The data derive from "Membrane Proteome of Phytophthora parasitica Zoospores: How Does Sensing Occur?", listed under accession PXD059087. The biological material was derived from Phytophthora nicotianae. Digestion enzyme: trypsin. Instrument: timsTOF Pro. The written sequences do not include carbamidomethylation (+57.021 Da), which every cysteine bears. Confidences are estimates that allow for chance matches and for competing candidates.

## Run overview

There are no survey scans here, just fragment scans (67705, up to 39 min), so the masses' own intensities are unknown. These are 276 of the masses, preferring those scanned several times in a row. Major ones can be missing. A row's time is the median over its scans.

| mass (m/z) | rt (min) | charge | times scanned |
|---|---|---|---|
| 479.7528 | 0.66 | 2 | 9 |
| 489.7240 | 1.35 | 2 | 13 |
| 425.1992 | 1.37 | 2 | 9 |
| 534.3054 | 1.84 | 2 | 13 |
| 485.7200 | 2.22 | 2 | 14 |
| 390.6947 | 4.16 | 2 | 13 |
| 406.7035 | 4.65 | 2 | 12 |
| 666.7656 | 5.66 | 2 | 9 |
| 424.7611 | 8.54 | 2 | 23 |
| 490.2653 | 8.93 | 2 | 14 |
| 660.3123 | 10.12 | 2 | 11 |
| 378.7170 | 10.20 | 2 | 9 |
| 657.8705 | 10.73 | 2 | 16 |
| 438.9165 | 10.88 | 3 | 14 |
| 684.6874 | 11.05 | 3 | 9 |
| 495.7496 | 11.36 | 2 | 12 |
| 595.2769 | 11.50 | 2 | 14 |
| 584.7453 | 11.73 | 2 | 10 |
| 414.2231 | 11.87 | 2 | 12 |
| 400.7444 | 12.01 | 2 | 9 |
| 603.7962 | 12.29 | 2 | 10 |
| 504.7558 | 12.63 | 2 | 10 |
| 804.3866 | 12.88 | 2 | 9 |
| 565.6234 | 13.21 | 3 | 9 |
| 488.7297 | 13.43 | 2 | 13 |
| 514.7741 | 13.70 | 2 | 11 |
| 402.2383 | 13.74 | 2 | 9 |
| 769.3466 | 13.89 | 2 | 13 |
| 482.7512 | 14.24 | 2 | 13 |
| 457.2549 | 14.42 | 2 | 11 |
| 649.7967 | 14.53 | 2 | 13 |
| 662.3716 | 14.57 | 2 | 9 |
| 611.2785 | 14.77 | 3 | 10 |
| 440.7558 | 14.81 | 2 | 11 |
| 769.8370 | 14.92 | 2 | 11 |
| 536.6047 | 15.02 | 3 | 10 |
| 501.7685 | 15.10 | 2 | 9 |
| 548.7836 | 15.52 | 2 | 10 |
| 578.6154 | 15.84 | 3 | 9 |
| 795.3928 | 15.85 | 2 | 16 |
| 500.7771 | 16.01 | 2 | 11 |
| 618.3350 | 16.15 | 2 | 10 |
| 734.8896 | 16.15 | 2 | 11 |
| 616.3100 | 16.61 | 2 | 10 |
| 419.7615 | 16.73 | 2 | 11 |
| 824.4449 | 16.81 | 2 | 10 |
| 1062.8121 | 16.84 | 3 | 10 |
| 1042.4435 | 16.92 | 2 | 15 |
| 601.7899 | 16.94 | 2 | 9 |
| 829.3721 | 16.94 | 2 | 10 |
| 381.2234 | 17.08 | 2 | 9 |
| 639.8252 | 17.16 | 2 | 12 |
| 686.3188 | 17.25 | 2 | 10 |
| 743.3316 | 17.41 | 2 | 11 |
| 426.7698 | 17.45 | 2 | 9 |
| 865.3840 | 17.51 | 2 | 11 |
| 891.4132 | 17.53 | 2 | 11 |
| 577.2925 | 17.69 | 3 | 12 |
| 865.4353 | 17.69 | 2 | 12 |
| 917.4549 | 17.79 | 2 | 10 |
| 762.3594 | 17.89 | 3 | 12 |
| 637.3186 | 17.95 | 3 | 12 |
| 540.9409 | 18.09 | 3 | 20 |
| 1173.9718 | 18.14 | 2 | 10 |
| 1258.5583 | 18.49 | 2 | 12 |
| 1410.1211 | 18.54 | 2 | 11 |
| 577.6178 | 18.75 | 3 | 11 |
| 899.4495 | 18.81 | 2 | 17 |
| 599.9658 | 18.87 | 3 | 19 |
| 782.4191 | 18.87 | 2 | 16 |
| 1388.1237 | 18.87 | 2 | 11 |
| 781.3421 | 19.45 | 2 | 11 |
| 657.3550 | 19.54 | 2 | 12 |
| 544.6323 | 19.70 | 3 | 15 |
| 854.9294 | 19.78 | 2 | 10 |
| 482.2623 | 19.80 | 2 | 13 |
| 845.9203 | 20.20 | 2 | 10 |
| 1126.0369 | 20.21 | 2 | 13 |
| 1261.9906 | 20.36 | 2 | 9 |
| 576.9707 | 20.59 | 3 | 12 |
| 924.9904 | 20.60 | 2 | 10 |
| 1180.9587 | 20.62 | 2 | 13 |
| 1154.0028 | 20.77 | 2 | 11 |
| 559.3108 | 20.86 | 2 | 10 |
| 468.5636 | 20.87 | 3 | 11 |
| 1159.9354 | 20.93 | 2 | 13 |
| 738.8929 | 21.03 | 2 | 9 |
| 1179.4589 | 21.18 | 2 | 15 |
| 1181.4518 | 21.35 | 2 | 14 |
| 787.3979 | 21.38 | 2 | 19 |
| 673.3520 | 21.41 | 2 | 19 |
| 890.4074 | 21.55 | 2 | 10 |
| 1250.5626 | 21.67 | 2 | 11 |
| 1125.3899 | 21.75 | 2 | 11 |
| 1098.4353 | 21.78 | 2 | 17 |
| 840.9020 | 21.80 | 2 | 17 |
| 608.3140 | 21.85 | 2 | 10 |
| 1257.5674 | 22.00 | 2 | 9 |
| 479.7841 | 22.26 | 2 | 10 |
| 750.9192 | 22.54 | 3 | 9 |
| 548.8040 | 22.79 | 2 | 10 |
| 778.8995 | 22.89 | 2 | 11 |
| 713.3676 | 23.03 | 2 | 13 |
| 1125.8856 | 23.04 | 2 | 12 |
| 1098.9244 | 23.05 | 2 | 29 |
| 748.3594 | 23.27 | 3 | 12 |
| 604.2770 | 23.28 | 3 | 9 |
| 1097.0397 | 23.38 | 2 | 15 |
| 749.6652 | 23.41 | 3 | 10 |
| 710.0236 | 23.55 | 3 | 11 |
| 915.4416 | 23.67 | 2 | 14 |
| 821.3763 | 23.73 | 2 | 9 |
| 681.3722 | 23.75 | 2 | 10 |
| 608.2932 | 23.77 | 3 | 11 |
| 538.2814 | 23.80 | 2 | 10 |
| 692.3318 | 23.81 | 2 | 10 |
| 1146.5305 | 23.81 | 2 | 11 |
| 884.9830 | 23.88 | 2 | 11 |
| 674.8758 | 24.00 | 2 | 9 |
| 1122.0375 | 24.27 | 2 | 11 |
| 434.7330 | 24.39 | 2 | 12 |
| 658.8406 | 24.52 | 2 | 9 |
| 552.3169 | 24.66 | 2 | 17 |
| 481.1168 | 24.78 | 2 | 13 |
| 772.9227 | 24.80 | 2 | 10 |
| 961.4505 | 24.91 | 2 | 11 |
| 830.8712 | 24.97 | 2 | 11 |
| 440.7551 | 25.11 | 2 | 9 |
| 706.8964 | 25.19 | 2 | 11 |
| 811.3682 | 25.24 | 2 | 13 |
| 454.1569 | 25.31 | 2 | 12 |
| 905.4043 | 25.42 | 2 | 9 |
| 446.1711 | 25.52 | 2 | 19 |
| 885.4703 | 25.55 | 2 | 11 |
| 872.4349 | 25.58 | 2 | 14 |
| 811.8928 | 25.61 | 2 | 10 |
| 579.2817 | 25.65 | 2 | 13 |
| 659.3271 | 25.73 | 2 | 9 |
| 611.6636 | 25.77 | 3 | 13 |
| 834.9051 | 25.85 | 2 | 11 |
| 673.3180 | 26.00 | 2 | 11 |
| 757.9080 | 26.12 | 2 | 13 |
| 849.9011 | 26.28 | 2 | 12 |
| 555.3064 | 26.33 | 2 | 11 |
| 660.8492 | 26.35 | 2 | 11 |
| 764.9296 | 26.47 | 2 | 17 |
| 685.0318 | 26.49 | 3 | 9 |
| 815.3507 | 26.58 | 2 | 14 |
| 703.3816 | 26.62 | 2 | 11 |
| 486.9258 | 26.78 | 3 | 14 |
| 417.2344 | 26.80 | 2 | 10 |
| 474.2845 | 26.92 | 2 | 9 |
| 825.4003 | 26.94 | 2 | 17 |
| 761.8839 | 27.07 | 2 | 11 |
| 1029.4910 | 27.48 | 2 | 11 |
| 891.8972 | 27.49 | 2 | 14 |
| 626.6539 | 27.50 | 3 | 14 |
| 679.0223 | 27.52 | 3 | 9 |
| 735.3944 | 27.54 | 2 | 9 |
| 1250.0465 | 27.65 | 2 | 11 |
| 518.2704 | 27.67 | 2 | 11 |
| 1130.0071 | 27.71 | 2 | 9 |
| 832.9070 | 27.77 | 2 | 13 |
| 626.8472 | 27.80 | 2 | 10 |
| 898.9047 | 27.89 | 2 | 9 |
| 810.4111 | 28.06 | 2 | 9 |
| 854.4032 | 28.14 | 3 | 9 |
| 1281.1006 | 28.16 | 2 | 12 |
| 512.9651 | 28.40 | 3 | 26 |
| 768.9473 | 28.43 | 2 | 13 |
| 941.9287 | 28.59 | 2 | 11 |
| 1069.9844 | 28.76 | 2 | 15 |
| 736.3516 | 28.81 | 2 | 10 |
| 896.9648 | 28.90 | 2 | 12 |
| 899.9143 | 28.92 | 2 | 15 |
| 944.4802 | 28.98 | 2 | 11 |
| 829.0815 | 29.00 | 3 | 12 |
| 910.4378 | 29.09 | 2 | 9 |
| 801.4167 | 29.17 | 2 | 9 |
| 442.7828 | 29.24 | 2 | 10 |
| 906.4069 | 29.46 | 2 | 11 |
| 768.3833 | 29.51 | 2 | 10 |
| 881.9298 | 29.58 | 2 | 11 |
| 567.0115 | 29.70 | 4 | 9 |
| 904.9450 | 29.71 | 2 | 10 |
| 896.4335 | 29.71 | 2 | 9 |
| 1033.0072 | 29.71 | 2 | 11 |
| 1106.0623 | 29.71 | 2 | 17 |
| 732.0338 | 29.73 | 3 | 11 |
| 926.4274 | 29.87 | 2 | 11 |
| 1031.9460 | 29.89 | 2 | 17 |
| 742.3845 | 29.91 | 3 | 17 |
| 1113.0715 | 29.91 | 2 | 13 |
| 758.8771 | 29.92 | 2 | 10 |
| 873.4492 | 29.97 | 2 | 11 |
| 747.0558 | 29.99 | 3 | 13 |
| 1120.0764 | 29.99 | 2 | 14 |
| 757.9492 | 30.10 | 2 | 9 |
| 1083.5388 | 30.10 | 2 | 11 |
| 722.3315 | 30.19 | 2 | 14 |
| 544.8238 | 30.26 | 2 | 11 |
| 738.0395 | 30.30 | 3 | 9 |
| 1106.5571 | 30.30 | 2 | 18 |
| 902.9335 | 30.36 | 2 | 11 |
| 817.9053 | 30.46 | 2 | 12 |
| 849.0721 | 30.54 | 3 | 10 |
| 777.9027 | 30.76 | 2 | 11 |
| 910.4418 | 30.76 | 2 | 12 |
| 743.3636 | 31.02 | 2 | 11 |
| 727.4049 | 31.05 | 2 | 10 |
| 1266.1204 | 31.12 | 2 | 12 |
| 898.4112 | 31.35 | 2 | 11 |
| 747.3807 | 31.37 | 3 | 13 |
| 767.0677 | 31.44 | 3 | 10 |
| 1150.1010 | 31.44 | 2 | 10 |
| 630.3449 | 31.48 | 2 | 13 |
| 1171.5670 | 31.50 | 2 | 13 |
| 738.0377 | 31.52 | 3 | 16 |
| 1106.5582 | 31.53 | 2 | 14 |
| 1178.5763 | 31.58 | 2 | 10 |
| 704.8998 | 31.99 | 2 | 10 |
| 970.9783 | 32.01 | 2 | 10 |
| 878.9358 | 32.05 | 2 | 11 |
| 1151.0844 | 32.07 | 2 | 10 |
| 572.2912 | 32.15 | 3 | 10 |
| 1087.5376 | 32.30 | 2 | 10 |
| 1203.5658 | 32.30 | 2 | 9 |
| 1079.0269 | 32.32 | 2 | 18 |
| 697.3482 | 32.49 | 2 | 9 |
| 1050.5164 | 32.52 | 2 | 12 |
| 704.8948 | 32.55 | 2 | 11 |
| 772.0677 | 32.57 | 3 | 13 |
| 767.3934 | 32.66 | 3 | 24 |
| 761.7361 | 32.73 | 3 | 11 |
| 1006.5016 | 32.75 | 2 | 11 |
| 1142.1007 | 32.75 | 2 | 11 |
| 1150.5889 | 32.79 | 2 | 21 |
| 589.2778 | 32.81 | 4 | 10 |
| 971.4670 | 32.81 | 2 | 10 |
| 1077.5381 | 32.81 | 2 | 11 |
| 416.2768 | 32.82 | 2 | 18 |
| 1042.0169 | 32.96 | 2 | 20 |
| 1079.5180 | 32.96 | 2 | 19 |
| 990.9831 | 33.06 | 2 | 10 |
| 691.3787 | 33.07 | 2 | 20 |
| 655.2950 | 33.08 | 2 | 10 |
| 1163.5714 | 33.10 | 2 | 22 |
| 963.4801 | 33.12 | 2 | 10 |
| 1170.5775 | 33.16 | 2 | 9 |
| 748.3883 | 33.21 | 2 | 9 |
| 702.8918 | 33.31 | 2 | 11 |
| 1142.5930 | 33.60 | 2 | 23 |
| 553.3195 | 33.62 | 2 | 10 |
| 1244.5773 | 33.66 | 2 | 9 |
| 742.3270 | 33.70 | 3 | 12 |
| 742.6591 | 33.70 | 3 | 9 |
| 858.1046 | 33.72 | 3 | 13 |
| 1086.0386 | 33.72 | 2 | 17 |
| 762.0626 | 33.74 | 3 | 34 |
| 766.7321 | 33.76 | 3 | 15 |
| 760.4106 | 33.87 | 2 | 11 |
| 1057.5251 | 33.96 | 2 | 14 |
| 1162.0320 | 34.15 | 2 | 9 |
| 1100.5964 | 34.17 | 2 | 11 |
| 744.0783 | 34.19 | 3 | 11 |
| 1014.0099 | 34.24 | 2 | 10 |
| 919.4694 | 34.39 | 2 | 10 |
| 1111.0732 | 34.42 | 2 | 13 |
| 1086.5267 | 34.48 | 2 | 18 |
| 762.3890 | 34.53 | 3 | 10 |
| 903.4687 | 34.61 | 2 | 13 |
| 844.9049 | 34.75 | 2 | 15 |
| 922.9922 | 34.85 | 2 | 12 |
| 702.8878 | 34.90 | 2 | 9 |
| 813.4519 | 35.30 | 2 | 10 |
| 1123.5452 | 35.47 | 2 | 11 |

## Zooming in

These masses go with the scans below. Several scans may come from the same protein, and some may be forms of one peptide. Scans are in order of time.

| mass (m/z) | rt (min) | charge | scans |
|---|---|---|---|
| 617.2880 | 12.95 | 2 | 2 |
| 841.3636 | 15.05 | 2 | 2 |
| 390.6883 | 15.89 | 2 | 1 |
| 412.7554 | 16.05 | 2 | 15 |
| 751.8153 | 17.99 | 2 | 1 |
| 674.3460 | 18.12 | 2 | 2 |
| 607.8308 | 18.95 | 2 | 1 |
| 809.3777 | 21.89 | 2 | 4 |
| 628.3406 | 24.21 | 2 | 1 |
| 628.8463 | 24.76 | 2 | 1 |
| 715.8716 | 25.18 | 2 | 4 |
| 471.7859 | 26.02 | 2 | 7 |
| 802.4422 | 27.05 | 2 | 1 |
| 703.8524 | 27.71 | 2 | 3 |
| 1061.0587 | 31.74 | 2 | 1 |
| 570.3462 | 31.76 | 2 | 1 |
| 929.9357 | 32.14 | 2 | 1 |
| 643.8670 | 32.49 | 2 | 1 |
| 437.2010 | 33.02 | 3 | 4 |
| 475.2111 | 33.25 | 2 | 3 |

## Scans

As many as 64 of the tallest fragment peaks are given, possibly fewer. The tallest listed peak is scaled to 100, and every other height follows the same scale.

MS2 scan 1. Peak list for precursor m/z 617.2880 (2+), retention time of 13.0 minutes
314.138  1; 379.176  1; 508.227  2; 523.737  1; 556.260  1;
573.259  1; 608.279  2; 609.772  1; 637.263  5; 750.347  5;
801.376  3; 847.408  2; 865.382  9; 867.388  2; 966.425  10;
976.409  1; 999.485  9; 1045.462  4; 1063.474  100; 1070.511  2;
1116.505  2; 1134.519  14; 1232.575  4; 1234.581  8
Identified fragments: 379.176: y3 +GM[Oxidation]R, 508.227: y4 +E, 637.263: y5 +E, 750.347: y6 +I, 865.382: y7 +D, 966.425: y8 +T, 1063.474: y9 +P, 1134.519: y10 +A, 801.376: y7-CH4SO, 999.485: y9-CH4SO, 1045.462: y9-H2O, 523.737: y9-NH3++, 1070.511: y10-CH4SO, 1116.505: y10-H2O, 608.279: p-H2O++, 314.138: internal PTD, 556.260: internal PTDIE
Match: VAPTDIEEGM[Oxidation]R - 0.90
From: 26S protease regulatory subunit 7 (AM587_10011814, W2NGV4)

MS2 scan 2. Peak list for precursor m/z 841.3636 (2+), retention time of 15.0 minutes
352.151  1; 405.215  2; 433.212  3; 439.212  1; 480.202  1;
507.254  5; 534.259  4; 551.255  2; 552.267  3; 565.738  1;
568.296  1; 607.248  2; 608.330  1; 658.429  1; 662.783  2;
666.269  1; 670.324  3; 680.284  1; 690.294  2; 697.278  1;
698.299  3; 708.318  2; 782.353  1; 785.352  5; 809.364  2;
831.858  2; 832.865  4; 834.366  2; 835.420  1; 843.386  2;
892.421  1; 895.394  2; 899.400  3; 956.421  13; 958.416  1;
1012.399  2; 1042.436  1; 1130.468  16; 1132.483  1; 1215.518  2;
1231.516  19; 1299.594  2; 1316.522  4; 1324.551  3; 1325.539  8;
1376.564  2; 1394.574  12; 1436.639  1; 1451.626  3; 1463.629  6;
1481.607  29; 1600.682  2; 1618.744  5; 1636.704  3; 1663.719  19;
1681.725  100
Identified fragments: none
Match: no peptide assigned

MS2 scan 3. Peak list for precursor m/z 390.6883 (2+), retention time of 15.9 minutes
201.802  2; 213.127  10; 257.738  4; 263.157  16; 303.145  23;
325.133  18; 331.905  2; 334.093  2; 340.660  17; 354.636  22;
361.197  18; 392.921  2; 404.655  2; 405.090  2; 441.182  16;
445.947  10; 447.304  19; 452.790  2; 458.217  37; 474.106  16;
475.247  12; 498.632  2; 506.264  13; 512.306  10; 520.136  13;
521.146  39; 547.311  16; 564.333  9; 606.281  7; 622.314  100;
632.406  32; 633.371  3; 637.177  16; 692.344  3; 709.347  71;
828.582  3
Identified fragments: none
Match: no confident match

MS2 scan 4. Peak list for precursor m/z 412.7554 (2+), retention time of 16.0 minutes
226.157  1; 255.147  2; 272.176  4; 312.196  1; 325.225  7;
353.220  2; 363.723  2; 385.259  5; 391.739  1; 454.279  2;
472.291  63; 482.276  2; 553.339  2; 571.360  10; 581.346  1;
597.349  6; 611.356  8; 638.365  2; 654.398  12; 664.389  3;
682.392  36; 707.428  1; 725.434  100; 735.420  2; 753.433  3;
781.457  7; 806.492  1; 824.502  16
Identified fragments: 272.176: y2 +PR, 385.259: y3 +I, 472.291: y4 +S, 353.220: b3 +[Gln->pyro-Glu]-QIK, 553.339: b5 +SI, 255.147: y2-NH3, 454.279: y4-H2O, 325.225: a3, 824.502: p
Match: [Gln->pyro-Glu]-QIKSIPR - 0.40
From: Uncharacterized protein (L916_02837, W2JNV4), if the peptide is right

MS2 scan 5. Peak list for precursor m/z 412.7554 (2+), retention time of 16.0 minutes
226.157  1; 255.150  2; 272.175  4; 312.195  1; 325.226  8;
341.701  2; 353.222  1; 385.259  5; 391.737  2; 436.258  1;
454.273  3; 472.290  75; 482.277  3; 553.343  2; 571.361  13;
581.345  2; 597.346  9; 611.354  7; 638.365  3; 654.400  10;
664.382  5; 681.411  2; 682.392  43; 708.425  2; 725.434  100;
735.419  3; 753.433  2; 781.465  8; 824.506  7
Identified fragments: 272.175: y2 +PR, 385.259: y3 +I, 472.290: y4 +S, 353.222: b3 +[Gln->pyro-Glu]-QIK, 553.343: b5 +SI, 255.150: y2-NH3, 325.226: a3, 824.506: p
Match: [Gln->pyro-Glu]-QIKSIPR - 0.30
From: Uncharacterized protein (L916_02837, W2JNV4), if the peptide is right

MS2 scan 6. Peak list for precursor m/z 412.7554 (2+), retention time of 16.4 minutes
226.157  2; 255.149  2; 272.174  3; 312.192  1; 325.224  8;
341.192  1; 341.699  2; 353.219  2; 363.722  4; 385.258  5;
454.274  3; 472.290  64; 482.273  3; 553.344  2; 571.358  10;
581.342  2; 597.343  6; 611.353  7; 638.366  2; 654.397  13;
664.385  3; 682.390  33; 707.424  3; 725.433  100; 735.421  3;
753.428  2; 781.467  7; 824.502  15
Identified fragments: 272.174: y2 +PR, 385.258: y3 +I, 472.290: y4 +S, 353.219: b3 +[Gln->pyro-Glu]-QIK, 553.344: b5 +SI, 255.149: y2-NH3, 454.274: y4-H2O, 325.224: a3, 824.502: p
Match: [Gln->pyro-Glu]-QIKSIPR - 0.40
From: Uncharacterized protein (L916_02837, W2JNV4), if the peptide is right

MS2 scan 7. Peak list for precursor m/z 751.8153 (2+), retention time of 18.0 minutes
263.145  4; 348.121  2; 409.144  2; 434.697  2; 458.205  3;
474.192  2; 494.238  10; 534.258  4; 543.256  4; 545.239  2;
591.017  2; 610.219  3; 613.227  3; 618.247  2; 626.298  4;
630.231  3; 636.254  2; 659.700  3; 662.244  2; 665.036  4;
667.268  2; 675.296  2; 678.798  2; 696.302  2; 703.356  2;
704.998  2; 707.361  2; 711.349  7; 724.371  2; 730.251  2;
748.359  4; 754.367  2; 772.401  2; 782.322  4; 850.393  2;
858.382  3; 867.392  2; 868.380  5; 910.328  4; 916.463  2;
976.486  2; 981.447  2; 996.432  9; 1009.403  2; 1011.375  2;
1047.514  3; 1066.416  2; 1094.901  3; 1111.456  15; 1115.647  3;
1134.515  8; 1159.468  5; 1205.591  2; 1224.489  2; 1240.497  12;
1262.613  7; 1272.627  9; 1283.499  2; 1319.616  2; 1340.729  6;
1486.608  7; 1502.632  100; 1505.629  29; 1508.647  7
Identified fragments: 494.238: y4, 707.361: y6 +NV, 867.392: y7 +C, 996.432: y8 +E, 1111.456: y9 +D, 1240.497: y10 +E, 263.145: b2 +YV, 636.254: b5 +EDE, 910.328: b7 +CN, 1009.403: b8 +V, 1066.416: b9 +G, 618.247: b5-H2O, 1502.632: p
Match: YVEDECNVGFDR - 0.99
From: Condensation domain-containing protein (L915_20525, W2FNW9)

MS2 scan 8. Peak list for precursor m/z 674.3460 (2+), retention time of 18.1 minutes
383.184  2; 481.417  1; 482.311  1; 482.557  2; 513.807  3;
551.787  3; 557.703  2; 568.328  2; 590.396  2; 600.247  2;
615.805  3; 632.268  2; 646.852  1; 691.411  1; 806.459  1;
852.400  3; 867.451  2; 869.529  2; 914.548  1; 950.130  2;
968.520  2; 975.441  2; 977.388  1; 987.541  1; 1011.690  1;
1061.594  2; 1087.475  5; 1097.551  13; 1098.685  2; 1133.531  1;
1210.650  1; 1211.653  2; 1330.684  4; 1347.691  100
Identified fragments: 867.451: y7, 968.520: y8 +T, 1097.551: y9 +E, 1210.650: y10 +L, 1347.691: p, 1211.653: y10 isotope
Match: HLETYDVTTIR - 0.90
From: asparagine synthase (glutamine-hydrolyzing) (L914_00661, W2P812)

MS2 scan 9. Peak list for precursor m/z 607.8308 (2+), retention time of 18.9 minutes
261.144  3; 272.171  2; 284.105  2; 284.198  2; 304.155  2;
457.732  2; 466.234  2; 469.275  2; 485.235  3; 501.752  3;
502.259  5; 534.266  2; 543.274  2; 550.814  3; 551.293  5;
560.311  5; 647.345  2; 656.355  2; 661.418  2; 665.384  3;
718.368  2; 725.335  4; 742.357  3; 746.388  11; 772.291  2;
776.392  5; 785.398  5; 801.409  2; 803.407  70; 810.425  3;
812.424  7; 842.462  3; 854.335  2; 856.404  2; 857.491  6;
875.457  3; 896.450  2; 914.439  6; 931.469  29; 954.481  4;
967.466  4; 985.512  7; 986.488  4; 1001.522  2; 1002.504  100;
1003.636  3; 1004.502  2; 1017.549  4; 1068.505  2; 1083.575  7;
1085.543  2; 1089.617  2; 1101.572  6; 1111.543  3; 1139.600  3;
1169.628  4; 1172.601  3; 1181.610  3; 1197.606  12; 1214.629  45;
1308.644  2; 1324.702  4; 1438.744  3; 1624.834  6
Identified fragments: 560.311: y4, 746.388: y6 +GE, 803.407: y7 +G, 931.469: y8 +Q, 466.234: y8++, 1002.504: y9 +A, 501.752: y9++, 1101.572: y10 +V, 551.293: y10++, 284.198: b3 +LVA, 469.275: b5 +QG, 785.398: y7-H2O, 914.439: y8-NH3, 1083.575: y10-H2O
Match: LVAQGGEWINK - 0.99
From: asparagine synthase (glutamine-hydrolyzing) (L914_00661, W2P812)

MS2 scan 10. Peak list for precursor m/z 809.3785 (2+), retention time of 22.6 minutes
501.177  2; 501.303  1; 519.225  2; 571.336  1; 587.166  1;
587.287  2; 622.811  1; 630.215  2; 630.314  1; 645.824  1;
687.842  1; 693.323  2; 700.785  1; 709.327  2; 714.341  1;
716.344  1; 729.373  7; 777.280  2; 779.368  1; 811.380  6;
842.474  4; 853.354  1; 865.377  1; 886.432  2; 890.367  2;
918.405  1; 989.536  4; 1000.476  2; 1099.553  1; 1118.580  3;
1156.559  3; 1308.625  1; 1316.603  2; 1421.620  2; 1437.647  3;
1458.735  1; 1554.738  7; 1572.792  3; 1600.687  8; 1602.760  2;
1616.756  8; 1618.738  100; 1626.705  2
Identified fragments: 587.287: y4, 886.432: y7 +GEI, 1000.476: y8 +N, 1099.553: y9 +V, 1156.559: y10 +G, 1316.603: y11 +C, 709.327: y12++ +T, 519.225: b5, 918.405: b9
Match: SITCGVNGEIYNYK - 0.90
From: asparagine synthase (glutamine-hydrolyzing) (L914_00661, W2P812)
Probable co-eluting peptide: KKEDEVLFEGDM[Oxidation]Y (2+, m/z 809.88): 630.314: b5, 777.280: y6, 890.367: y7, 989.536: b8, 1118.580: b9

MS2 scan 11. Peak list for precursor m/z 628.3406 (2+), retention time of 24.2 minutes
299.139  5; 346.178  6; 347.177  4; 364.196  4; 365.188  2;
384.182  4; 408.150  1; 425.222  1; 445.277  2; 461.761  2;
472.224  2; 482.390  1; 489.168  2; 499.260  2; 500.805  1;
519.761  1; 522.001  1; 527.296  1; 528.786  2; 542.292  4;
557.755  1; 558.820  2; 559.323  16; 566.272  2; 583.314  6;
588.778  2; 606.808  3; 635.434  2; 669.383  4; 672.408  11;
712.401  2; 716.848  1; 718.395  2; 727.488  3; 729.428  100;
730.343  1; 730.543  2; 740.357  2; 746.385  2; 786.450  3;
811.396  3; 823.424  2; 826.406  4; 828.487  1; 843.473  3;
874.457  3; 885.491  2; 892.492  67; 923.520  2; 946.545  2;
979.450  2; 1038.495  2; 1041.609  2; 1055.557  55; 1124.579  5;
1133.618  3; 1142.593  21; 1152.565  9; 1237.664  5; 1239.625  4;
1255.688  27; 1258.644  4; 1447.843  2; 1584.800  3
Identified fragments: 445.277: y4, 559.323: y5 +N, 672.408: y6 +I, 729.428: y7 +G, 892.492: y8 +Y, 1055.557: y9 +Y, 1142.593: y10 +S, 811.396: b7, 542.292: y5-NH3, 712.401: y7-NH3, 1124.579: y10-H2O, 346.178: b3-H2O, 979.450: b9-NH3
Match: LSYYGINQGLK - 0.99
From: Major facilitator superfamily (MFS) profile domain-containing protein (L917_18905, W2K600)

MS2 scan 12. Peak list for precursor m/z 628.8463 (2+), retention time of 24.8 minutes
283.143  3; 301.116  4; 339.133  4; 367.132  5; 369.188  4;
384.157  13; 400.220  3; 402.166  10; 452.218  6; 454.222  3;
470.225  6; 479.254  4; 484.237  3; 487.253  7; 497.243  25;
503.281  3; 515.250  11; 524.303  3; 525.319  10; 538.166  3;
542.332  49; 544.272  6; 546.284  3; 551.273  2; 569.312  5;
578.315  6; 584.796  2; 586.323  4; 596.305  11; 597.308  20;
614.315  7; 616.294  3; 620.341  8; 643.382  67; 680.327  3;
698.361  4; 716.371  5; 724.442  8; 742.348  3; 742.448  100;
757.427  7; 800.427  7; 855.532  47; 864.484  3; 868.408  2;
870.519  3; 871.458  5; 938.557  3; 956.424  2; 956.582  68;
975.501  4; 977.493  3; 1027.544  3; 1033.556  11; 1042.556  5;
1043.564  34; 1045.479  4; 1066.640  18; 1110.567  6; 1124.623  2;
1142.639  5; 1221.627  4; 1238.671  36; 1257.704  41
Identified fragments: none
Match: unassigned

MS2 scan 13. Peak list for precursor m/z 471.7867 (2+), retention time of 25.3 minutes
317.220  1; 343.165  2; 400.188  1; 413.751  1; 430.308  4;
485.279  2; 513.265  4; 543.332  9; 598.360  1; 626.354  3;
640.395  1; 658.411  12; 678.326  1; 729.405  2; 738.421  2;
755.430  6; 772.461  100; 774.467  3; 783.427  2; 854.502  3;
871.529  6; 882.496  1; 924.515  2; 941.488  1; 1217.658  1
Identified fragments: 317.220: y3 +GIK, 430.308: y4 +I, 658.411: y6 +DL, 772.461: y7 +N, 871.529: y8 +V, 400.188: b4, 513.265: b5 +L, 626.354: b6 +I, 640.395: y6-H2O, 755.430: y7-NH3, 854.502: y8-NH3, 598.360: a6, 343.165: internal NDL
Match: AVNDLIGIK - 0.99
From: 26S protease regulatory subunit 7 (AM587_10011814, W2NGV4)

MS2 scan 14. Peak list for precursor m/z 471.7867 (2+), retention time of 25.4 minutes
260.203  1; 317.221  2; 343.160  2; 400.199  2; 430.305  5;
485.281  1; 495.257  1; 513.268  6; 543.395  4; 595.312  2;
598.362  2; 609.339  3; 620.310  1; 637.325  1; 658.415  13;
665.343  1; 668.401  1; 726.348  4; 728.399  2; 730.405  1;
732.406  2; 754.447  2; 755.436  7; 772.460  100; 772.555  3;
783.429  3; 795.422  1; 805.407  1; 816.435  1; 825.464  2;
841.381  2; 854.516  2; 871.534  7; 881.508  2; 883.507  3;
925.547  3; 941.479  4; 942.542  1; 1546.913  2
The same precursor as scan 13 and at about the same time. Shared peaks include that scan's b5, y3, y4, y6, y7 and y8.
Identified fragments: 260.203: y2 +IK, 317.221: y3 +G, 430.305: y4 +I, 543.395: y5 +L, 658.415: y6 +D, 772.460: y7 +N, 871.534: y8 +V, 513.268: b5, 754.447: y7-H2O, 755.436: y7-NH3, 854.516: y8-NH3, 495.257: b5-H2O, 609.339: b6-NH3
Match: AVNDLIGIK - 0.99
From: 26S protease regulatory subunit 7 (AM587_10011814, W2NGV4)

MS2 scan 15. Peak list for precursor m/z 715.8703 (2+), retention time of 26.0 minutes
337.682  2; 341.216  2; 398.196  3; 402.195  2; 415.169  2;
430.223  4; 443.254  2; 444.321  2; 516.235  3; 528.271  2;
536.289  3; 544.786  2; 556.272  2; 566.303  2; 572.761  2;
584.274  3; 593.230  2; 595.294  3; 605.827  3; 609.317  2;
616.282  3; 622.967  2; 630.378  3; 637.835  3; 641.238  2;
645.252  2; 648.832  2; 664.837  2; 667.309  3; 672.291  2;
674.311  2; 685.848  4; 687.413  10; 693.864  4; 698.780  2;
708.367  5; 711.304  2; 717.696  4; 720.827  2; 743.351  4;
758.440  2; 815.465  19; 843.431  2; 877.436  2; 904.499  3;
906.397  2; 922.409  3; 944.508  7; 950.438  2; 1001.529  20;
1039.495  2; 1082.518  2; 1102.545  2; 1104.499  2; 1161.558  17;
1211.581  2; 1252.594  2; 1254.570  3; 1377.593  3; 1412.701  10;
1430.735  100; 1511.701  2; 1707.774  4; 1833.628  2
Identified fragments: 444.321: y4, 630.378: y6 +AD, 687.413: y7 +G, 758.440: y8 +A, 815.465: y9 +G, 944.508: y10 +E, 1001.529: y11 +G, 1161.558: y12 +C, 637.835: y13++ +L, 616.282: b6, 572.761: y12-NH3++, 1430.735: p
Match: VGLCGEGAGADLAIK - 0.99
From: Dienelactone hydrolase domain-containing protein (AM587_10017652, A0A0W8C7F8)

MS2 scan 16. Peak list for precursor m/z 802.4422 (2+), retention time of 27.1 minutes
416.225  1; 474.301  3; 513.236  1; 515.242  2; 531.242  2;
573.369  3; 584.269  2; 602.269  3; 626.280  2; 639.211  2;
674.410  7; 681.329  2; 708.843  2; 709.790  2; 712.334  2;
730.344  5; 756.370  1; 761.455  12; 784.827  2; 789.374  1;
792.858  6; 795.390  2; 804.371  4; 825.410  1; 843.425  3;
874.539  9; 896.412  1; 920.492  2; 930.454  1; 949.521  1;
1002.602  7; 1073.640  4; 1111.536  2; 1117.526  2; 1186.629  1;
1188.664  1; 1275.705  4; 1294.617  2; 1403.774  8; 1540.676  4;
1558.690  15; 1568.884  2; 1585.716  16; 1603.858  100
Identified fragments: 474.301: y4, 573.369: y5 +V, 674.410: y6 +T, 761.455: y7 +S, 874.539: y8 +L, 1002.602: y9 +Q, 1073.640: y10 +A, 1188.664: y11 +D, 1275.705: y12 +S, 1403.774: y14 +GA, 531.242: b6, 602.269: b7 +A, 730.344: b8 +Q, 843.425: b9 +L, 930.454: b10 +S, 513.236: b6-H2O, 584.269: b7-H2O, 712.334: b8-H2O, 825.410: b9-H2O
Match: SLGASDAQLSTVTVVR - 0.99
From: Folate-Biopterin Transporter (FBT) family (AM587_10009346, A0A0W8D7V6)

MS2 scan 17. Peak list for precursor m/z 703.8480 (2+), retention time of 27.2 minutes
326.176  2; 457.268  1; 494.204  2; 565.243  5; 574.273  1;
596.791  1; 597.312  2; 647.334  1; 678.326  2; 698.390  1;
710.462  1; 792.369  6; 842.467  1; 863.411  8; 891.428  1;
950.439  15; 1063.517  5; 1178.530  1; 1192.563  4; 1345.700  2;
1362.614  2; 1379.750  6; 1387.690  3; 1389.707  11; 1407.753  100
Identified fragments: none
Match: unknown

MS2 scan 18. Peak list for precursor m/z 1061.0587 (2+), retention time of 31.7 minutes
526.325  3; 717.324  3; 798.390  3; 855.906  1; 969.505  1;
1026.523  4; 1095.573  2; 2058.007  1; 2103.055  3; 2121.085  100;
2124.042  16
Identified fragments: 717.324: y6, 1026.523: y9 +PLV, 798.390: y15++, 855.906: y16++ +D, 526.325: b5, 1095.573: b11, 2121.085: p
Match: LAIIDPESGAQPLVSNDPER - 0.60
From: asparagine synthase (glutamine-hydrolyzing) (L914_00661, W2P812), if the peptide is right

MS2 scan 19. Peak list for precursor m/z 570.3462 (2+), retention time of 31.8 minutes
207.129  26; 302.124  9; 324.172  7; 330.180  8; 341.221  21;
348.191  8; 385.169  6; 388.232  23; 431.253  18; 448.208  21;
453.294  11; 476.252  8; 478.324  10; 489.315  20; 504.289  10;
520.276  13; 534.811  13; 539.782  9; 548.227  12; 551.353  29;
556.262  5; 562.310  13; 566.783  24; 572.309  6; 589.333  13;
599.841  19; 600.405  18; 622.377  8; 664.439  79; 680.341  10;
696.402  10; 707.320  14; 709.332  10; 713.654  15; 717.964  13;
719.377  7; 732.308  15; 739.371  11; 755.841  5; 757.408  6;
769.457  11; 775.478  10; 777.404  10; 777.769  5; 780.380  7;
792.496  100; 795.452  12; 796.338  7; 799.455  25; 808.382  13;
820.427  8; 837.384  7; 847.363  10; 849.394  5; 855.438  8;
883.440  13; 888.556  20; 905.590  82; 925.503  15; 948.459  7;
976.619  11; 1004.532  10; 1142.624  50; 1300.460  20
Identified fragments: 341.221: y3 +PPK, 551.353: y5 +PL, 664.439: y6 +I, 792.496: y7 +Q, 905.590: y8 +I, 453.294: y8++, 976.619: y9 +A, 348.191: b3 +YAI, 476.252: b4 +Q, 589.333: b5 +I, 775.478: y7-NH3, 888.556: y8-NH3, 330.180: b3-H2O, 572.309: b5-NH3
Match: YAIQIPLPPK - 0.99
From: 26S protease regulatory subunit 7 (AM587_10011814, W2NGV4)

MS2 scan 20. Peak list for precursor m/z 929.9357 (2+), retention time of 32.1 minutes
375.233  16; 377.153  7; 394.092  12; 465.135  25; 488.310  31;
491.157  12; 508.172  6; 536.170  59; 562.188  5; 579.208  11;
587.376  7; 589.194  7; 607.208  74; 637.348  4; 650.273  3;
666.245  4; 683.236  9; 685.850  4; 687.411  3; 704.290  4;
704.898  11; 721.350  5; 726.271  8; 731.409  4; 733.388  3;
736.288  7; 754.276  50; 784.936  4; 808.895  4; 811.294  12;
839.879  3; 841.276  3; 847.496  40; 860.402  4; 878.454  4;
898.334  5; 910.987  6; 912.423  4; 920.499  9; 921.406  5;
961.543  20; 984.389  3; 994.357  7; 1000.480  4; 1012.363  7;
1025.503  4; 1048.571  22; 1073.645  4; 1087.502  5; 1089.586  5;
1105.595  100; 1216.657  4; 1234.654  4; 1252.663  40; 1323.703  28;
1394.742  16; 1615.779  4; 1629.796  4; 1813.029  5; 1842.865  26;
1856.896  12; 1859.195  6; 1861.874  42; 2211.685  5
Identified fragments: none
Match: unassigned

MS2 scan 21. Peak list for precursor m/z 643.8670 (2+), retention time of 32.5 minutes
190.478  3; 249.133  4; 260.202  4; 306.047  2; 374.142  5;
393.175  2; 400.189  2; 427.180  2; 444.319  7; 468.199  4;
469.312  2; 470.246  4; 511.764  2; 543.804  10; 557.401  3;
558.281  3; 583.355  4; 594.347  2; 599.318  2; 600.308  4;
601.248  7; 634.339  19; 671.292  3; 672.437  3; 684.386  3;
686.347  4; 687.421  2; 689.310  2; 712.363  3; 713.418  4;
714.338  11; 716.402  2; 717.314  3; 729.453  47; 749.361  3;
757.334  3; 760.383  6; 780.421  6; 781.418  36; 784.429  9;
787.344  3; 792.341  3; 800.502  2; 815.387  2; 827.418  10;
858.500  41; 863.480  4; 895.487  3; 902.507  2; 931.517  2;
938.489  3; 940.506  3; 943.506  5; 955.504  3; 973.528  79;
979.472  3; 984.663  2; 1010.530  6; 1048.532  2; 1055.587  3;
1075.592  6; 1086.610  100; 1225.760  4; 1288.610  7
Identified fragments: 260.202: y2 +LK, 444.319: y4 +AL, 557.401: y5 +I, 672.437: y6 +D, 729.453: y7 +G, 858.500: y8 +E, 973.528: y9 +D, 1086.610: y10 +L, 543.804: y10++, 558.281: b5, 955.504: y9-H2O
Match: TVLDEGDIALLK - 0.99
From: 26S protease regulatory subunit 7 (AM587_10011814, W2NGV4)

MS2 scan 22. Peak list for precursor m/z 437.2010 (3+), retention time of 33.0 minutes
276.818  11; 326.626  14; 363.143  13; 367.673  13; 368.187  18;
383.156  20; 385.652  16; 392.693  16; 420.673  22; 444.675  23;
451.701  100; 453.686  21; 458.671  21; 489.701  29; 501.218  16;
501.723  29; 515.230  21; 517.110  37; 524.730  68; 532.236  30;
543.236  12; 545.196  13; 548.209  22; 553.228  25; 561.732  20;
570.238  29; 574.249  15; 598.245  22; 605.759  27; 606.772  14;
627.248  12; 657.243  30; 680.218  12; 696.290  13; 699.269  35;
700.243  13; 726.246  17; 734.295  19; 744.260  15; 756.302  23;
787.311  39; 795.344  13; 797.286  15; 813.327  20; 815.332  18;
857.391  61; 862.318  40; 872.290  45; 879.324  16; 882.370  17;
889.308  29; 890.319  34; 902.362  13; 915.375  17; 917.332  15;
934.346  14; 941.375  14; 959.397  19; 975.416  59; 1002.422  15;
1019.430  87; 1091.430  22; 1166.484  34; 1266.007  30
Identified fragments: none
Match: unassigned

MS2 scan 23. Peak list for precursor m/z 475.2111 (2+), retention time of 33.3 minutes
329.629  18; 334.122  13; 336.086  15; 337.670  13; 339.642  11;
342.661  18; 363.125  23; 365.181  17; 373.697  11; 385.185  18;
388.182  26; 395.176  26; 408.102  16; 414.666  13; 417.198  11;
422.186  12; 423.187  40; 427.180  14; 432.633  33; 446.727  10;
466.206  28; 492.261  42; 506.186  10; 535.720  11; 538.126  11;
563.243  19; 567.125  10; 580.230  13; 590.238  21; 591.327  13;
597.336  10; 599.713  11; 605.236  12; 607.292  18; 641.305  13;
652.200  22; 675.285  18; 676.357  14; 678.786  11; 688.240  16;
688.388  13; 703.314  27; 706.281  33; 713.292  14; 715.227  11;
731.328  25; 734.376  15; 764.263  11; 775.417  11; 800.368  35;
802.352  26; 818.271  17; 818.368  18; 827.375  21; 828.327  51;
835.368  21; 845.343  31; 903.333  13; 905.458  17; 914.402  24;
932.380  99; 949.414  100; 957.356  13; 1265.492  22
Identified fragments: none
Match: no peptide assigned

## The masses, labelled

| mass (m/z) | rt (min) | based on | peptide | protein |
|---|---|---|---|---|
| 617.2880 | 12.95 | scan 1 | VAPTDIEEGM[Oxidation]R | 26S protease regulatory subunit 7 (W2NGV4) |
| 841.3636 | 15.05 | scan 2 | unlabelled | - |
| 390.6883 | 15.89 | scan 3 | unlabelled | - |
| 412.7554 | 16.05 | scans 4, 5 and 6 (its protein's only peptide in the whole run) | [Gln->pyro-Glu]-QIKSIPR (only a guess) | Uncharacterized protein (W2JNV4), if the peptide is right (rests on one peptide) |
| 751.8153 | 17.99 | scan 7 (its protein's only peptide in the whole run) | YVEDECNVGFDR | Condensation domain-containing protein (W2FNW9) (rests on one peptide) |
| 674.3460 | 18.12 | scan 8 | HLETYDVTTIR | asparagine synthase (glutamine-hydrolyzing) (W2P812) |
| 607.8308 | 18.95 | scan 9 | LVAQGGEWINK | asparagine synthase (glutamine-hydrolyzing) (W2P812) |
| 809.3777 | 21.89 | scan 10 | SITCGVNGEIYNYK | asparagine synthase (glutamine-hydrolyzing) (W2P812) |
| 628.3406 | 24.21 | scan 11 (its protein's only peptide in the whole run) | LSYYGINQGLK | Major facilitator superfamily (MFS) profile domain-containing protein (W2K600) (rests on one peptide) |
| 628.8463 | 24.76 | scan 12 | unlabelled | - |
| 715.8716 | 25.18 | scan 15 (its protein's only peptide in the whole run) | VGLCGEGAGADLAIK | Dienelactone hydrolase domain-containing protein (A0A0W8C7F8) (rests on one peptide) |
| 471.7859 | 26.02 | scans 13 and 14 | AVNDLIGIK | 26S protease regulatory subunit 7 (W2NGV4) |
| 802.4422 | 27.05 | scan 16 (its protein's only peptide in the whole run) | SLGASDAQLSTVTVVR | Folate-Biopterin Transporter (FBT) family (A0A0W8D7V6) (rests on one peptide) |
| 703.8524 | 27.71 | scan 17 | unlabelled | - |
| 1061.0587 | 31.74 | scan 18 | LAIIDPESGAQPLVSNDPER (uncertain) | asparagine synthase (glutamine-hydrolyzing) (W2P812), if the peptide is right |
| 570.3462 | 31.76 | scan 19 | YAIQIPLPPK | 26S protease regulatory subunit 7 (W2NGV4) |
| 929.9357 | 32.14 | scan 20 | unlabelled | - |
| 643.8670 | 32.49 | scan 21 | TVLDEGDIALLK | 26S protease regulatory subunit 7 (W2NGV4) |
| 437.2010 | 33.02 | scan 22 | unlabelled | - |
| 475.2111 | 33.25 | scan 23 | unlabelled | - |

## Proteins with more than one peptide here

- Scans 1, 13, 14, 19 and 21: 4 peptides of 26S protease regulatory subunit 7 (AM587_10011814, W2NGV4). These scans cover residues 27-38, 62-70, 133-143 and 151-160 of its 438 residues.
- Scans 8, 9 and 10: 3 peptides of asparagine synthase (glutamine-hydrolyzing) (L914_00661, W2P812). These scans cover residues 73-86, 258-268 and 316-326 of its 563 residues. Scan 18 may belong here too.